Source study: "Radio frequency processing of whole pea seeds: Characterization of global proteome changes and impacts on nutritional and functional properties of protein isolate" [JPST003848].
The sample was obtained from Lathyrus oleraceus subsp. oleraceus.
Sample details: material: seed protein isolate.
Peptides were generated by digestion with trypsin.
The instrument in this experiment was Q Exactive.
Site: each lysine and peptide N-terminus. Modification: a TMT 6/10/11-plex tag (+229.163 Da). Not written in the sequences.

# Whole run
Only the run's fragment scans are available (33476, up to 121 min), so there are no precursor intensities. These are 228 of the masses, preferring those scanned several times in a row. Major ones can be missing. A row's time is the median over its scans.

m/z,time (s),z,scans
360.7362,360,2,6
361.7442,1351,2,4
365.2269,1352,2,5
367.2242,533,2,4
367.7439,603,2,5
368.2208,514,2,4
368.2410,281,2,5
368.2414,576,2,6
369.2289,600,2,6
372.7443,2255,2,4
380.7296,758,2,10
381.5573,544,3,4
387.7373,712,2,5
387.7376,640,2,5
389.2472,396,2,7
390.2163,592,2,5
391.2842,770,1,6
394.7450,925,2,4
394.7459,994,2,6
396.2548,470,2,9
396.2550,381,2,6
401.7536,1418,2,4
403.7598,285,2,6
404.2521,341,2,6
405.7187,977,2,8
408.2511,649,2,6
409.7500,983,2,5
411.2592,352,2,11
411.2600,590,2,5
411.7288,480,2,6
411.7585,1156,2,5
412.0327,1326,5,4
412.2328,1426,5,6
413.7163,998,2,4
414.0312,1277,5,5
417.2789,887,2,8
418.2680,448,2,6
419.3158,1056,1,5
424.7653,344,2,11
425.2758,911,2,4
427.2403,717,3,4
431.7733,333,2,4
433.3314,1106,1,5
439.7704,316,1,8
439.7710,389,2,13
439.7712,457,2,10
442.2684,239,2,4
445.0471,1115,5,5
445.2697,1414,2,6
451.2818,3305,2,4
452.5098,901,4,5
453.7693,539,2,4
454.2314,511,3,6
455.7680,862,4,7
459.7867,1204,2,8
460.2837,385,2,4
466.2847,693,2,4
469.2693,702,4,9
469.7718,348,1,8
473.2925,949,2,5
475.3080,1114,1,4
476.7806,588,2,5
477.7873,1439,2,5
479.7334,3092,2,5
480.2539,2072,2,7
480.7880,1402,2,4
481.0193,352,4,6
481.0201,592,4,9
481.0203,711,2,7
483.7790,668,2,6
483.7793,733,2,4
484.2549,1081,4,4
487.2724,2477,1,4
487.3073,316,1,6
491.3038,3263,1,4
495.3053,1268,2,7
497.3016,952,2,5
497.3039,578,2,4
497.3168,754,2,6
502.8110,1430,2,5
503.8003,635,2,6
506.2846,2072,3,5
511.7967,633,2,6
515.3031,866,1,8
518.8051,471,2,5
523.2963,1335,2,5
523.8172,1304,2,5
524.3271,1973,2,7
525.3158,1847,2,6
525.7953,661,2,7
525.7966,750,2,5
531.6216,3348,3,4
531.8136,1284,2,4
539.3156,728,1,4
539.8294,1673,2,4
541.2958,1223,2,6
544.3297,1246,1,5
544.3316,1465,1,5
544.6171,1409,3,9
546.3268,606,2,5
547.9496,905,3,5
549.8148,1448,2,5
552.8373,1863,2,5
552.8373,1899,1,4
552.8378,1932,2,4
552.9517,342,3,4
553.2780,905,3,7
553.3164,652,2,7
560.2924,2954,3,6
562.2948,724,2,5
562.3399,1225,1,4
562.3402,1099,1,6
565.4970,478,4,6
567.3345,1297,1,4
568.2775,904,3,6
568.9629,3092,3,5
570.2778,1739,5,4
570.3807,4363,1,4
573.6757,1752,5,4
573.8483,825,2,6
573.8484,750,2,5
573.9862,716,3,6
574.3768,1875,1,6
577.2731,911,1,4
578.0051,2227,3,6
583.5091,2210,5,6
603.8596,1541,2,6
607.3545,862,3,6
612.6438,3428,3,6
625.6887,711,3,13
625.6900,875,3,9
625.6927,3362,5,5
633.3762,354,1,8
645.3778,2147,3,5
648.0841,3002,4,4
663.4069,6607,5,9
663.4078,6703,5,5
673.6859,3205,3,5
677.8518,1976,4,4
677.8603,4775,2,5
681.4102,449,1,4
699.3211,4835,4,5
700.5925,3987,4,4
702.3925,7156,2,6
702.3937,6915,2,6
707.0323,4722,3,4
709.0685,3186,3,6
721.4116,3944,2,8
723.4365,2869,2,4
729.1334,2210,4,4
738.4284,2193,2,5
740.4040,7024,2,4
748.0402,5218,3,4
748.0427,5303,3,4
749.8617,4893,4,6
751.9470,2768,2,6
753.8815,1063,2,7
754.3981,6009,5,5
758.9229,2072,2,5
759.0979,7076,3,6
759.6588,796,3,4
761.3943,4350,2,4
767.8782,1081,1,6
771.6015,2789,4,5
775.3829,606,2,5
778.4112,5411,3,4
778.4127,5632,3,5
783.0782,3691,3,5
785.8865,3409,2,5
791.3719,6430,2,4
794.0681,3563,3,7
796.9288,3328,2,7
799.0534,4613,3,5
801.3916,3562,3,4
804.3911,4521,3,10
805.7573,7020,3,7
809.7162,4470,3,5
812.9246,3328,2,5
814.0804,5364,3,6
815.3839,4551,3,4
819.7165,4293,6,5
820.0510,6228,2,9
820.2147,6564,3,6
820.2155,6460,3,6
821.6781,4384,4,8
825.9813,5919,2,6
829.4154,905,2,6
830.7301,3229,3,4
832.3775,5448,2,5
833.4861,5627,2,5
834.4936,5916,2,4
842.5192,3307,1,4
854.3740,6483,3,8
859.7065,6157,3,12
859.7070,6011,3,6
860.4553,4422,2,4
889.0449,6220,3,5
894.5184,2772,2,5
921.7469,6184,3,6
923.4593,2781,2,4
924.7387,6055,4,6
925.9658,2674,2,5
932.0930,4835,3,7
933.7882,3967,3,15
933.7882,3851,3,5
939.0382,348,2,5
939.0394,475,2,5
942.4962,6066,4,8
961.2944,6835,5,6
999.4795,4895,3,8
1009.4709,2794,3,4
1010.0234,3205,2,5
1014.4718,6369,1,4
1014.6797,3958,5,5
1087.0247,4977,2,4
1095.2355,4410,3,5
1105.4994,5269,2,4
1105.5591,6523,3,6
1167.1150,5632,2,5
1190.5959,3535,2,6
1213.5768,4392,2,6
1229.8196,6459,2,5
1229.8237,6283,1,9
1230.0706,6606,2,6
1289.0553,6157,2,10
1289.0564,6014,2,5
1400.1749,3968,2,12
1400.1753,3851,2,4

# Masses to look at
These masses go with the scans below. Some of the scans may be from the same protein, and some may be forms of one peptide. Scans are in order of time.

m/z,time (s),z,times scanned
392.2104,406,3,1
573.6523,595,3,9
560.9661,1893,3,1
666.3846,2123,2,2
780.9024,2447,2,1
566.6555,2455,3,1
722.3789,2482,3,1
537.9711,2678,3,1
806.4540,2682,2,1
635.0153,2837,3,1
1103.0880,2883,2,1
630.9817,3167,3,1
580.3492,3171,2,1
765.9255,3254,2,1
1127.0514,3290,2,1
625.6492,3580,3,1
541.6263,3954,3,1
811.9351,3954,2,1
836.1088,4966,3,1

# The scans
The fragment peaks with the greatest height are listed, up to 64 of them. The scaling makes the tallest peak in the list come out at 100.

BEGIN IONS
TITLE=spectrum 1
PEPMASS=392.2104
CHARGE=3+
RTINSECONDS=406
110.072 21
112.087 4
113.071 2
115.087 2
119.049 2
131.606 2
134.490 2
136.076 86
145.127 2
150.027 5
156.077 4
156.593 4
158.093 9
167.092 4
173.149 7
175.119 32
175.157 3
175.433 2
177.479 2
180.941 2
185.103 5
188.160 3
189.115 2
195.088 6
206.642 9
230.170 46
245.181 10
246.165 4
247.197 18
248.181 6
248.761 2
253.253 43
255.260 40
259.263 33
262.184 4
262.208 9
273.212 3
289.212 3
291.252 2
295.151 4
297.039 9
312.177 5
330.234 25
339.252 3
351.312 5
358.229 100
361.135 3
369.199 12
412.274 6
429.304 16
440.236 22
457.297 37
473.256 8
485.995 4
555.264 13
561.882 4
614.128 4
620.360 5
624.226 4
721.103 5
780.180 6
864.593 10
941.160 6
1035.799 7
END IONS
Candidates: {"QVYDAGHR": "99%"}
Peak labels:
ion	m/z
b1	358.229
imm. Y	136.076
tag ion	230.170
b2	457.297
y1	175.119
a1	330.234
y4	440.236
imm. H	110.072
a2	429.304
y5	555.264
y3	369.199
y1-NH3	158.093
int. GH	195.088
y2	312.177
y3^2	185.103
b3	620.360
y2^2	156.593
int. GH-CO	167.092
imm. R-NH3	112.087
y2-NH3	295.151

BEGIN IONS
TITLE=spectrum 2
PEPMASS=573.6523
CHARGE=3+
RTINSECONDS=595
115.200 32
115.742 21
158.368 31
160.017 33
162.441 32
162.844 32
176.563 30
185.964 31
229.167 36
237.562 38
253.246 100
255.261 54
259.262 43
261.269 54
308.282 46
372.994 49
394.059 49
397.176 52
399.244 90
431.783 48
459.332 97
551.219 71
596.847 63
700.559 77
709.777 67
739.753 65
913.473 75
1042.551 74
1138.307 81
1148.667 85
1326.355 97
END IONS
Candidates: unidentified

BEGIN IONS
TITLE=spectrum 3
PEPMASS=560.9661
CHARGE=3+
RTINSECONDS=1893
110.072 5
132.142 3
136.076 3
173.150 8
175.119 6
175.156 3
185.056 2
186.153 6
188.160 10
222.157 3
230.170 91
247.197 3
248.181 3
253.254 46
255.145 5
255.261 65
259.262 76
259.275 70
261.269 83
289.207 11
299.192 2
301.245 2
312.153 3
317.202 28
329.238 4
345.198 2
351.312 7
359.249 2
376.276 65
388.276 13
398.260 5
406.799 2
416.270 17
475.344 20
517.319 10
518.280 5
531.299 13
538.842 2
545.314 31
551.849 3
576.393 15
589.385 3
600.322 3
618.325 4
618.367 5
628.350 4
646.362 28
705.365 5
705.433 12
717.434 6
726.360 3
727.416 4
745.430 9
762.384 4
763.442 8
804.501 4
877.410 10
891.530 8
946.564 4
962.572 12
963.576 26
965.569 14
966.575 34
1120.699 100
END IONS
Candidates: {"VSDSSGDSGANVK": "99%"}
Peak labels:
ion	m/z
tag ion	230.170
y1	376.276
y2	475.344
b2	416.270
b3	531.299
a2	388.276
b7	877.410
b2-H2O	398.260
b5	705.365
b4	618.325
b1	329.238
b6	762.384
y3	589.385
b4-H2O	600.322
a1	301.245
y1-NH3	359.249

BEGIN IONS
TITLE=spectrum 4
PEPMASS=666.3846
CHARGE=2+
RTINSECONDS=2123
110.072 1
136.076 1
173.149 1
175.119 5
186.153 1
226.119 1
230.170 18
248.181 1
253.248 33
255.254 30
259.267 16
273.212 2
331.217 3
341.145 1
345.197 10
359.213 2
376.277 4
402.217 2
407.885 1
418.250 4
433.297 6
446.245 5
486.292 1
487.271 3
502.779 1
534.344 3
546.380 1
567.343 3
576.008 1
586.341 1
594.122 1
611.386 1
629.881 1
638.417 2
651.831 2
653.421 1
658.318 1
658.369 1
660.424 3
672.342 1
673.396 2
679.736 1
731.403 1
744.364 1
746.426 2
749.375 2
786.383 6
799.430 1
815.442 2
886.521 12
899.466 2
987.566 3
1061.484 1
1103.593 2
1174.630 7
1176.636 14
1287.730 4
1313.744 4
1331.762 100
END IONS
Candidates: {"DTPENIGK": "99%"}
Peak labels:
ion	m/z
precursor	1331.762
tag ion	230.170
y6	886.521
b1	345.197
b5	786.383
y2	433.297
b2	446.245
y1	376.277
a2	418.250
y7	987.566
y4	660.424
b6	899.466
y3	546.380
b4	672.342

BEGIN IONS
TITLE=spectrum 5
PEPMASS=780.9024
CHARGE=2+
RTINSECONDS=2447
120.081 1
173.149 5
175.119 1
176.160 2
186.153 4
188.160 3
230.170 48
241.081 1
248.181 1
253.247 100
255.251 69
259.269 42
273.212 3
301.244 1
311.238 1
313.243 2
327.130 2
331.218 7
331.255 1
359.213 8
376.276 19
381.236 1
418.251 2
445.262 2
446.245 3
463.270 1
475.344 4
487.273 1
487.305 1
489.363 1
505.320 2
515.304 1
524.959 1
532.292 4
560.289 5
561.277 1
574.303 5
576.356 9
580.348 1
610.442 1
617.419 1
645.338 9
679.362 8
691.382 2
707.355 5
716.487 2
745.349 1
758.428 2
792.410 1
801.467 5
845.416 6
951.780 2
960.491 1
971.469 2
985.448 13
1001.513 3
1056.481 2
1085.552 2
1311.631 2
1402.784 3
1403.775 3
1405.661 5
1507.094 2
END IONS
Candidates: {"ESNFYDAEK": "99%"}
Peak labels:
ion	m/z
tag ion	230.170
y1	376.276
b6	985.448
y3	576.356
b1	359.213
a4	679.362
a1	331.218
b3	560.289
b4	707.355
a3	532.292
y6	1001.513
b2	446.245
a2	418.251
y4	691.382
y2	505.320
b7	1056.481
imm. F	120.081
y2-H2O	487.305

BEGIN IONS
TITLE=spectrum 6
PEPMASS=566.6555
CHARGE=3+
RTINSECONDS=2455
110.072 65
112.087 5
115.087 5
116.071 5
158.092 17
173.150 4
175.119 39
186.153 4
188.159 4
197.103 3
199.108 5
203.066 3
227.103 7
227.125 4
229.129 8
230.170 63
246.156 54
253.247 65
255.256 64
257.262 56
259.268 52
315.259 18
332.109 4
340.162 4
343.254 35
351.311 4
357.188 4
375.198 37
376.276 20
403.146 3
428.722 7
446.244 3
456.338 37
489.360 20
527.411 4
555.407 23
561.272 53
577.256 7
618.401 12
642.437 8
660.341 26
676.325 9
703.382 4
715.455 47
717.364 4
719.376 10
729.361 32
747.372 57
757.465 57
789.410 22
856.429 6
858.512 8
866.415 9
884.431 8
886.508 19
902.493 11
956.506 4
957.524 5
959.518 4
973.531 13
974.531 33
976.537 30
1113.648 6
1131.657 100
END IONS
Candidates: {"SEDVSHVPEIK": "99%"}
Peak labels:
ion	m/z
imm. H	110.072
tag ion	230.170
b5	747.372
b3	561.272
y4	715.455
b5-H2O	729.361
b4	660.341
y1	376.276
y2	489.360
y3	618.401
a5	719.376
b6-H2O	866.415
b6	884.431
b2	446.244

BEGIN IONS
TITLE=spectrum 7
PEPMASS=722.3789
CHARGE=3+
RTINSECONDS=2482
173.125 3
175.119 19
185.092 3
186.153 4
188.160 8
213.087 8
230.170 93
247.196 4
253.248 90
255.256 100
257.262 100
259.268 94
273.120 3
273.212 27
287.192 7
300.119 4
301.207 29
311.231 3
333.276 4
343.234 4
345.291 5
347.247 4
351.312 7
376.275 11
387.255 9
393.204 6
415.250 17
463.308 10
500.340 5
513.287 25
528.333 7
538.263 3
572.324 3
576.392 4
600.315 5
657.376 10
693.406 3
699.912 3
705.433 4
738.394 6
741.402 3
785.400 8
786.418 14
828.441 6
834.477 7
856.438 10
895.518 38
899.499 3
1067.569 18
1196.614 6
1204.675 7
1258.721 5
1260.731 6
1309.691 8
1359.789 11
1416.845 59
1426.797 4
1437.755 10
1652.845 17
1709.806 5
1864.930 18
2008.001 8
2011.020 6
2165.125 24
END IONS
Candidates: {"APDSQGALEGDKFSER": "99%"}
Peak labels:
ion	m/z
tag ion	230.170
y5	895.518
b1	301.207
a1	273.212
b3	513.287
precursor	2165.125
y1	175.119
y7	1067.569
y15	1864.930
y13	1652.845
y11	1437.755
b7	856.438
y9	1309.691
b6	785.400
a7	828.441
y8	1196.614
b4	600.315
int. PDS	300.119
int. SQG	273.120
y4	538.263
a4	572.324

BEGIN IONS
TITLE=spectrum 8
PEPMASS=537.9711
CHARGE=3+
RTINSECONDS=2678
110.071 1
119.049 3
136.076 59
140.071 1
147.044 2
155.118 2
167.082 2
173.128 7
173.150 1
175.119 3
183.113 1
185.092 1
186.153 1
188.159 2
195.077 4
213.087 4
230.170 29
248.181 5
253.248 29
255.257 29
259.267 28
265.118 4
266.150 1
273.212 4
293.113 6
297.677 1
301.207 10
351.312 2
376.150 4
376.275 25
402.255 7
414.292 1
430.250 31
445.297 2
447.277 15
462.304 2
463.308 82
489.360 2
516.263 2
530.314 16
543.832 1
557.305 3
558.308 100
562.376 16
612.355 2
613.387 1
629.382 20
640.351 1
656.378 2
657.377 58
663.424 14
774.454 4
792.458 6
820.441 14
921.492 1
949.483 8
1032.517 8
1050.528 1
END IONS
Candidates: {"AEQVYETVSK": "99%"}
Peak labels:
ion	m/z
b3	558.308
y2	463.308
imm. Y	136.076
b4	657.377
b2	430.250
tag ion	230.170
y1	376.275
a4	629.382
y3	562.376
a3	530.314
b5	820.441
y4	663.424
b1	301.207
b7-H2O	1032.517
b6	949.483
a2	402.255
int. YE	293.113
a1	273.212
y5-H2O	774.454
int. YE-CO	265.118
y2-H2O	445.297
b7	1050.528
a6	921.492
b4-NH3	640.351

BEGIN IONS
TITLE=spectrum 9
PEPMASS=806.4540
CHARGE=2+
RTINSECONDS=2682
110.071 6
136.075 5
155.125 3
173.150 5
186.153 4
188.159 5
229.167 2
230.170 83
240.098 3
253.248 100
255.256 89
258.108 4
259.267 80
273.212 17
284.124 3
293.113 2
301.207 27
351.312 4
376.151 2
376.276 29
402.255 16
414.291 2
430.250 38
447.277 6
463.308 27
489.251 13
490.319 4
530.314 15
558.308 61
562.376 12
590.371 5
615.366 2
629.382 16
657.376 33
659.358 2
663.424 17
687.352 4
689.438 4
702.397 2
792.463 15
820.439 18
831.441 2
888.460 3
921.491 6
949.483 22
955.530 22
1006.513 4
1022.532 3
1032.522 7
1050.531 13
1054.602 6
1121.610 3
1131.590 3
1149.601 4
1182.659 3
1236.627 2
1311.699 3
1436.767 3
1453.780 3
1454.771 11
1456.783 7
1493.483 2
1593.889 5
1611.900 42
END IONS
Same neutral mass as scan 8, at another charge and at about the same time. Recurring here: scan 8's b4, b5, b6, b7, y1, y2, y3 and y4.
Candidates: {"AEQVYETVSK": "99%"}
Peak labels:
ion	m/z
tag ion	230.170
b3	558.308
precursor	1611.900
b2	430.250
b4	657.376
y1	376.276
b1	301.207
y2	463.308
b6	949.483
y6	955.530
b5	820.439
y4	663.424
a1	273.212
a4	629.382
a2	402.255
a3	530.314
y5	792.463
b7	1050.531
y3	562.376
b7-H2O	1032.522
y7	1054.602
a6	921.491
imm. Y	136.075
b8	1149.601
int. EQ	258.108
a8	1121.610
b8-H2O	1131.590
int. EQ-H2O	240.098
y9	1311.699
y8	1182.659
a7	1022.532
int. YE	293.113
b9	1236.627
Apparently also in the isolation window: GSDPTPGEAM[Oxidation]TIGQHVVDK, charge 3, m/z 805.09; its peaks: b3 489.251, y3 590.371, b5 687.352, y4 689.438

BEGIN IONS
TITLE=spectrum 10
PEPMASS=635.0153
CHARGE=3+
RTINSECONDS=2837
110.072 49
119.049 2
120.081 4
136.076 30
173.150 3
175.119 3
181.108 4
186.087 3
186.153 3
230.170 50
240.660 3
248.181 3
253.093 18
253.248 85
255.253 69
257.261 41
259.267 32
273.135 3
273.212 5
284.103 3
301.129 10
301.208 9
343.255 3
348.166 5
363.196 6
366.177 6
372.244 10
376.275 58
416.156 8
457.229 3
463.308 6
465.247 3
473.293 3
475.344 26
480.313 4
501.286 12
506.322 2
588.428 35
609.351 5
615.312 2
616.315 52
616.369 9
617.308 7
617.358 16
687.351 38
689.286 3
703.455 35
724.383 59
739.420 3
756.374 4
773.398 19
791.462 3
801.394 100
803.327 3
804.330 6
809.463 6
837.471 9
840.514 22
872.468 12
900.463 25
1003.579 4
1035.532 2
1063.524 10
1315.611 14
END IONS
Candidates: {"AAEDANVYHDLVK": "99%"}
Peak labels:
ion	m/z
b6	801.394
y1	376.275
b4	616.315
tag ion	230.170
imm. H	110.072
b5	687.351
y4	703.455
y3	588.428
imm. Y	136.076
y2	475.344
b7	900.463
y5	840.514
a6	773.398
int. HD	253.093
b10	1315.611
a7	872.468
b3	501.286
b2	372.244
int. YH	301.129
b8	1063.524
b1	301.208
int. YHD	416.156
int. HDL	366.177
a1	273.212
y6	1003.579
int. AN	186.087
int. HDLV	465.247
int. YH-CO	273.135
a3	473.293
a8	1035.532

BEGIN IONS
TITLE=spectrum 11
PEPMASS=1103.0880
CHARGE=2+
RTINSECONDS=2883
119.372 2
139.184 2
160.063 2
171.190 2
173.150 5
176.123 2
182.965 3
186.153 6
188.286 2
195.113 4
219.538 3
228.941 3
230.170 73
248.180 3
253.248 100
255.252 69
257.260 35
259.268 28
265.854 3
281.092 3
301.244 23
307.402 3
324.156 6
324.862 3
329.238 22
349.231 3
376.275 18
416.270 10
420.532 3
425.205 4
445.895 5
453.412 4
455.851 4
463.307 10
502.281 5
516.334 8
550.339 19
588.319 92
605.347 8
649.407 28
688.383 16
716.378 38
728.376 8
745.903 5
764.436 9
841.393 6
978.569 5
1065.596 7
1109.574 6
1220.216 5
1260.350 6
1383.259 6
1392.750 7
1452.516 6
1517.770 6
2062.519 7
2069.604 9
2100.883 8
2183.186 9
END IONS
Candidates: {"VSGDQPPETSTIDVSSK": "99%"}
Peak labels:
ion	m/z
b4	588.319
tag ion	230.170
b5	716.378
y4	649.407
a1	301.244
b1	329.238
y3	550.339
y1	376.275
a5	688.383
b2	416.270
y2	463.307
y5	764.436
y11	1392.750
y8	1065.596
int. PPE	324.156
y7	978.569
int. PPET	425.205

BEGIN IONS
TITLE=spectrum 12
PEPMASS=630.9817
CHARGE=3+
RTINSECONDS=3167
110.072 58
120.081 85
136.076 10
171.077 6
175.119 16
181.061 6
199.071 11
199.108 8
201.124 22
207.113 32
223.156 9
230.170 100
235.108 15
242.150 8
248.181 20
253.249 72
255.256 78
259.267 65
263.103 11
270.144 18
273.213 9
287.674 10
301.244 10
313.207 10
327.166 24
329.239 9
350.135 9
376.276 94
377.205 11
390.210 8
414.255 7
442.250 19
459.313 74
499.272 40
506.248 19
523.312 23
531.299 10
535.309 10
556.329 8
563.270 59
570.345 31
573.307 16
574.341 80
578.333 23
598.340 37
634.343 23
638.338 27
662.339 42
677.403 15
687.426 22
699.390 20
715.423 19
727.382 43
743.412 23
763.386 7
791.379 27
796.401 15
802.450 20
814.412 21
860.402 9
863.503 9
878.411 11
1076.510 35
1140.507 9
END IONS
Candidates: {"M[Oxidation]EGVESFDIDM[Oxidation]K": "99%"}
Peak labels:
ion	m/z
tag ion	230.170
y1	376.276
imm. F	120.081
y3-CH4SO	574.341
y2-CH4SO	459.313
b3	563.270
b5-CH4SO	727.382
b4	662.339
b3-CH4SO	499.272
b4-CH4SO	598.340
b8-CH4SO	1076.510
y3	638.338
b5	791.379
y2	523.312
a4	634.343
y4-CH4SO	687.426
b6-CH4SO	814.412
y5-CH4SO	802.450
b2-CH4SO	442.250
b2	506.248
b1	377.205
b6	878.411
b6-H2O	860.402
int. SFD	350.135
b8	1140.507
a5	763.386

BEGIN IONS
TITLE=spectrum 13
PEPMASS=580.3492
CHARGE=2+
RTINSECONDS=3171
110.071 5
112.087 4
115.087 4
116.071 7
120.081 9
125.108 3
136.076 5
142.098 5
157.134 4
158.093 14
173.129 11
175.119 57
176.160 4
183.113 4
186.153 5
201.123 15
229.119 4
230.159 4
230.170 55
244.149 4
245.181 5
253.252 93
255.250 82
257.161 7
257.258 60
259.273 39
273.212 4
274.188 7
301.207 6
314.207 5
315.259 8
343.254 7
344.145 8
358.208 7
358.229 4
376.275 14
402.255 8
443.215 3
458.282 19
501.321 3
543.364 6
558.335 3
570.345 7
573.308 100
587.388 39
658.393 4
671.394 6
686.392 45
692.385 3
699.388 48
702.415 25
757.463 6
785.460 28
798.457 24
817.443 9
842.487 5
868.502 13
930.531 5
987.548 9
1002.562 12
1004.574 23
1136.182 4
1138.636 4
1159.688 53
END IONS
Candidates: {"IDDIVTVR": "99%"}
Peak labels:
ion	m/z
b3	573.308
y1	175.119
tag ion	230.170
precursor	1159.688
b4	686.392
y5	587.388
b5	785.460
y6	702.415
b2	458.282
y1-NH3	158.093
b6-H2O	868.502
y7	817.443
a1	315.259
int. DDI	344.145
y2-NH3	257.161
y2	274.188
y3-NH3	358.208
b1	343.254
a5	757.463
int. IVT	314.207
a4	658.393
imm. R-NH3	112.087
int. DDIV	443.215

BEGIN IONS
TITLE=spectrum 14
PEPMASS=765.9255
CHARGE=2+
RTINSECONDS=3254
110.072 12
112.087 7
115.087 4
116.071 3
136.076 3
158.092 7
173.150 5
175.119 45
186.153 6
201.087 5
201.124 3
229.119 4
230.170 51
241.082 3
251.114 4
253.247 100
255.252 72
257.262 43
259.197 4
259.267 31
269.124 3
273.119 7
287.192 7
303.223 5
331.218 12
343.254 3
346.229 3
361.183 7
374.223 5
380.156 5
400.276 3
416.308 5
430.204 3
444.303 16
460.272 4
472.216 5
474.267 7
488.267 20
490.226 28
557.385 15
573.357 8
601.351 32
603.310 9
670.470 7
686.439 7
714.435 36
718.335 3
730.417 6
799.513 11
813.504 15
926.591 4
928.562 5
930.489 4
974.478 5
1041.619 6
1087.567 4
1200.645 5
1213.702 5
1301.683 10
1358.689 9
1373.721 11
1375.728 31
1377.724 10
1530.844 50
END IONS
Candidates: {"GSNLLVLDEADR": "90%"}
Peak labels:
ion	m/z
tag ion	230.170
y1	175.119
b5	714.435
b4	601.351
y4	490.226
b3	488.267
b6	813.504
a4	573.357
b1	287.192
y3	361.183
y1-NH3	158.092
imm. R-NH3	112.087
y2-NH3	273.119
a5	686.439
b8	1041.619
y4-H2O	472.216
b2	374.223
y8	930.489
a3	460.272
a1	259.197
b7	926.591
a2	346.229
y6	718.335

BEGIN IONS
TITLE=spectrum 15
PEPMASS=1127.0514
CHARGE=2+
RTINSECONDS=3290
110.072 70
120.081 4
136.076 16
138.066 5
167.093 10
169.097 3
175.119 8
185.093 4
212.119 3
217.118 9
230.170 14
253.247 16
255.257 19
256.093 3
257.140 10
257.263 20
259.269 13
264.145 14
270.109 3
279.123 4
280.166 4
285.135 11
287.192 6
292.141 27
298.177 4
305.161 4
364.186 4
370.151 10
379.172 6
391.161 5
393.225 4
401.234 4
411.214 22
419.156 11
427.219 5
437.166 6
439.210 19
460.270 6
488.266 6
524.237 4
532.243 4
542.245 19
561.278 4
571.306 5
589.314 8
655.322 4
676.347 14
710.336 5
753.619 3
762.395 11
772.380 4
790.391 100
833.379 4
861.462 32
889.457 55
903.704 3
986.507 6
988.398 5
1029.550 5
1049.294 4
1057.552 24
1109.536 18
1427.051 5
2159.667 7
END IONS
Candidates: {"GNSTSNVPAPSIEDPGHFPT": "99%"}
Peak labels:
ion	m/z
b6	790.391
imm. H	110.072
b7	889.457
a7	861.462
int. PGH	292.141
b9	1057.552
int. PSIED	542.245
int. PGHF	439.210
tag ion	230.170
b5	676.347
a6	762.395
int. HF	285.135
int. HF-CO	257.140
y2	217.118
b4	589.314
b3	488.266
b8	986.507
a3	460.270
b1	287.192
a9	1029.550
b4-H2O	571.306
int. PSIE	427.219
y3	364.186
int. PSI	298.177
y6	655.322
int. PS	185.093
b6-H2O	772.380
b2	401.234
imm. F	120.081
int. PSI-H2O	280.166
int. PA	169.097
int. DPG	270.109

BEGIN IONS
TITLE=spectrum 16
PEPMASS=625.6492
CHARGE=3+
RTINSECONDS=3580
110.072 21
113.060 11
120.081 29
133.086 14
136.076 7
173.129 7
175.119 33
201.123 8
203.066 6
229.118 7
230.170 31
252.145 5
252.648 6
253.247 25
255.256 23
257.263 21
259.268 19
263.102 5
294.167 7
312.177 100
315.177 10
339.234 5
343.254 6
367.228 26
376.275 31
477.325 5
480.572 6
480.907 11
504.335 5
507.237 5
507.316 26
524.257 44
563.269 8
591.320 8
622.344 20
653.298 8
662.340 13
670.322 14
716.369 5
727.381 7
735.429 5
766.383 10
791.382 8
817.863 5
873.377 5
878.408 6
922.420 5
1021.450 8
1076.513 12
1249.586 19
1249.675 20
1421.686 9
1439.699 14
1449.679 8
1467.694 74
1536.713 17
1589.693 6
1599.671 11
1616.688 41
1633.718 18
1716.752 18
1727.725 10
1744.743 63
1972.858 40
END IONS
Relative to scan 12, this peptide measures about 16.00 Da lighter. Shared peaks include that scan's b3, b4, b5, b6 and y1. Shifted by that mass: that scan's y2 to 507.316, y3 to 622.344.
Candidates: {"M[Oxidation]EGVESFDIDMK": "90%"}
Peak labels:
ion	m/z
y1	376.275
tag ion	230.170
imm. F	120.081
y2	507.316
y3	622.344
b4	662.340
b8-CH4SO	1076.513
b5	791.382
b3	563.269
b5-CH4SO	727.381
b6	878.408
y4	735.429

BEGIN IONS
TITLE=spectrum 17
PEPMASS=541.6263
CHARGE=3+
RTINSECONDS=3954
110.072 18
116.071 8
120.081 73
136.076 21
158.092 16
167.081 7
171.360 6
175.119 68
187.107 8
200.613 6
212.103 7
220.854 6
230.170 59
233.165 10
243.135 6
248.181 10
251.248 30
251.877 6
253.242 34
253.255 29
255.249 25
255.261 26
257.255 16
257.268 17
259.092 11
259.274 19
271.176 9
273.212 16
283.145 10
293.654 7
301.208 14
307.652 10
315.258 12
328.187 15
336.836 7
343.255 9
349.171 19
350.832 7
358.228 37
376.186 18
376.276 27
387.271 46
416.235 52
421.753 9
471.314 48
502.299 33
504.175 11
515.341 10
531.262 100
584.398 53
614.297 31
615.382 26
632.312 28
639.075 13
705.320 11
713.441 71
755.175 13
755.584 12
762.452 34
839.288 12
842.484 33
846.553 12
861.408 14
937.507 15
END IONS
Candidates: {"ADDTTQFLDVIR": "99%"}
Peak labels:
ion	m/z
b3	531.262
imm. F	120.081
y1	175.119
tag ion	230.170
b2	416.235
y3	387.271
y6	762.452
y4	502.299
b4-H2O	614.297
b4	632.312
y5	615.382
int. FLD	376.186
a1	273.212
y1-NH3	158.092
int. LDV	328.187
b1	301.208
b6	861.408
y2-NH3	271.176

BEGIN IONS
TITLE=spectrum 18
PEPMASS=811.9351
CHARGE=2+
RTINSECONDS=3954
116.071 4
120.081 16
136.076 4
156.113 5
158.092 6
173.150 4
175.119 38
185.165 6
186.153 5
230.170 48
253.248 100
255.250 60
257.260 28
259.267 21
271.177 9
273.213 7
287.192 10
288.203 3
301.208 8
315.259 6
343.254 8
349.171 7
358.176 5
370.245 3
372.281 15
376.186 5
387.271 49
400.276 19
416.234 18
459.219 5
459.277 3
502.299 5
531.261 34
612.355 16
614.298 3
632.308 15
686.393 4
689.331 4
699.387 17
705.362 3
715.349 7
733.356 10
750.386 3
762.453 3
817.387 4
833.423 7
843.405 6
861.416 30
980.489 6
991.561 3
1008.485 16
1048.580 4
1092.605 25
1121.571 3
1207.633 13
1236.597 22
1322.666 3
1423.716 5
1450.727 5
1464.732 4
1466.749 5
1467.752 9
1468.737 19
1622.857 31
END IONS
Same neutral mass as scan 17, at another charge and at about the same time. The peaks in common include that scan's b2, b3, b4, b6, y1, y3, y4 and y6.
Candidates: {"ADDTTQFLDVIR": "99%"}
Peak labels:
ion	m/z
y3	387.271
tag ion	230.170
y1	175.119
b3	531.261
precursor	1622.857
b6	861.416
y9	1092.605
b9	1236.597
b2	416.234
imm. F	120.081
b7	1008.485
b4	632.308
y10	1207.633
b5	733.356
y2-NH3	271.177
b1	301.208
b5-H2O	715.349
a1	273.213
a6	833.423
y1-NH3	158.092
b6-H2O	843.405
a7	980.489
y4	502.299
int. FLD	376.186
y6	762.453
a5	705.362
y2	288.203
y8	991.561
y11	1322.666
y3-NH3	370.245
b8	1121.571
b4-H2O	614.298

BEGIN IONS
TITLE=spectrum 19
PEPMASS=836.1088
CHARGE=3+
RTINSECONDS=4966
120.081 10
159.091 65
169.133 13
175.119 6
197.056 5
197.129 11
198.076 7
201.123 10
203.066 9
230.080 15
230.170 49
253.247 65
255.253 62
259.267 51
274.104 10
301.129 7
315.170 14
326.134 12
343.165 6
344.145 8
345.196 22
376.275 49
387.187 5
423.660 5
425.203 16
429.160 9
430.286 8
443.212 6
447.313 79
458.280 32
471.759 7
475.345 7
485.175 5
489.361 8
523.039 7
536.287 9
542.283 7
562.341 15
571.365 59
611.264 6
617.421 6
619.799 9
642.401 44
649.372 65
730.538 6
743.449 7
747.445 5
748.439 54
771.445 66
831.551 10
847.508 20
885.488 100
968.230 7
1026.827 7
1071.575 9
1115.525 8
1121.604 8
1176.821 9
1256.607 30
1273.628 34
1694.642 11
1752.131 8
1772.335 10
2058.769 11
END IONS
Candidates: {"DLLAENWSDISDAVVSDAK": "99%"}
Peak labels:
ion	m/z
b6	885.488
y2	447.313
b5	771.445
imm. W	159.091
y4	649.372
b3	571.365
y5	748.439
tag ion	230.170
y1	376.275
b4	642.401
b9	1273.628
b2	458.280
b9-NH3	1256.607
b1	345.196
y6	847.508
y3	562.341
int. IS	201.123
int. SDA	274.104
int. SD	203.066
b7	1071.575
a2	430.286
int. NW	301.129
a5	743.449
int. ISDA	387.187

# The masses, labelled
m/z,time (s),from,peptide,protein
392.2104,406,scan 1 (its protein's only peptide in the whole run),QVYDAGHR,Alanine racemase N-terminal domain-containing protein (A0A9D5GZT5) (rests on one peptide)
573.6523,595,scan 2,unlabelled,-
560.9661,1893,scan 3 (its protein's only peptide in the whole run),VSDSSGDSGANVK,V-type proton ATPase subunit G (A0A9D4W3V5) (rests on one peptide)
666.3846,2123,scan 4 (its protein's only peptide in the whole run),DTPENIGK,Apoptosis inhibitor 5 (A0A9D4VMM3) (rests on one peptide)
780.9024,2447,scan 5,ESNFYDAEK,Clathrin heavy chain (A0A9D4Y8V1)
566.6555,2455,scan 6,SEDVSHVPEIK,"Succinate dehydrogenase subunit 5, mitochondrial (A0A9D5A0T2)"
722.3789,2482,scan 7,APDSQGALEGDKFSER,Hyaluronan/mRNA-binding protein domain-containing protein (A0A9D4XWH1)
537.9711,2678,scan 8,AEQVYETVSK,HMA domain-containing protein (A0A9D5A453)
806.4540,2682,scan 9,AEQVYETVSK,HMA domain-containing protein (A0A9D5A453)
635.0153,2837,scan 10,AAEDANVYHDLVK,Clathrin heavy chain (A0A9D4Y8V1)
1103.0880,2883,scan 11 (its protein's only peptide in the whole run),VSGDQPPETSTIDVSSK,UDP-glucuronate decarboxylase (A0A9D4VSL6) (rests on one peptide)
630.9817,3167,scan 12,M[Oxidation]EGVESFDIDM[Oxidation]K,HMA domain-containing protein (A0A9D5A453)
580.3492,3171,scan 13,IDDIVTVR,T-complex protein 1 subunit delta (A0A9D4VFP7)
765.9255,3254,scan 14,GSNLLVLDEADR,a variant or close relative of T-complex protein 1 subunit delta (A0A9D4VFP7)
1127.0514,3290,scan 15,GNSTSNVPAPSIEDPGHFPT,Hyaluronan/mRNA-binding protein domain-containing protein (A0A9D4XWH1)
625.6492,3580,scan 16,M[Oxidation]EGVESFDIDMK,HMA domain-containing protein (A0A9D5A453)
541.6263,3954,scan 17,ADDTTQFLDVIR,Clathrin heavy chain (A0A9D4Y8V1)
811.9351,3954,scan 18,ADDTTQFLDVIR,Clathrin heavy chain (A0A9D4Y8V1)
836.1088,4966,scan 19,DLLAENWSDISDAVVSDAK,"Succinate dehydrogenase subunit 5, mitochondrial (A0A9D5A0T2)"

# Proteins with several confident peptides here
- Scans 5, 10, 17 and 18: 3 peptides of Clathrin heavy chain (KIW84_021066, A0A9D4Y8V1). These scans cover residues 763-771 and 1144-1168 of its 1703 residues.
- Scans 6 and 19: 2 peptides of Succinate dehydrogenase subunit 5, mitochondrial (KIW84_060315, A0A9D5A0T2). These scans cover residues 71-81 and 91-109 of its 285 residues.
- Scans 7 and 15: 2 peptides of Hyaluronan/mRNA-binding protein domain-containing protein (KIW84_033284, A0A9D4XWH1). These scans cover residues 109-124 and 343-362 of its 366 residues.
- Scans 8, 9, 12 and 16: 2 peptides of HMA domain-containing protein (KIW84_062927, A0A9D5A453). These scans cover residues 28-39 and 51-60 of its 128 residues.
- Scans 13 and 14: 2 peptides of T-complex protein 1 subunit delta (KIW84_070236, A0A9D4VFP7) or of its close relatives.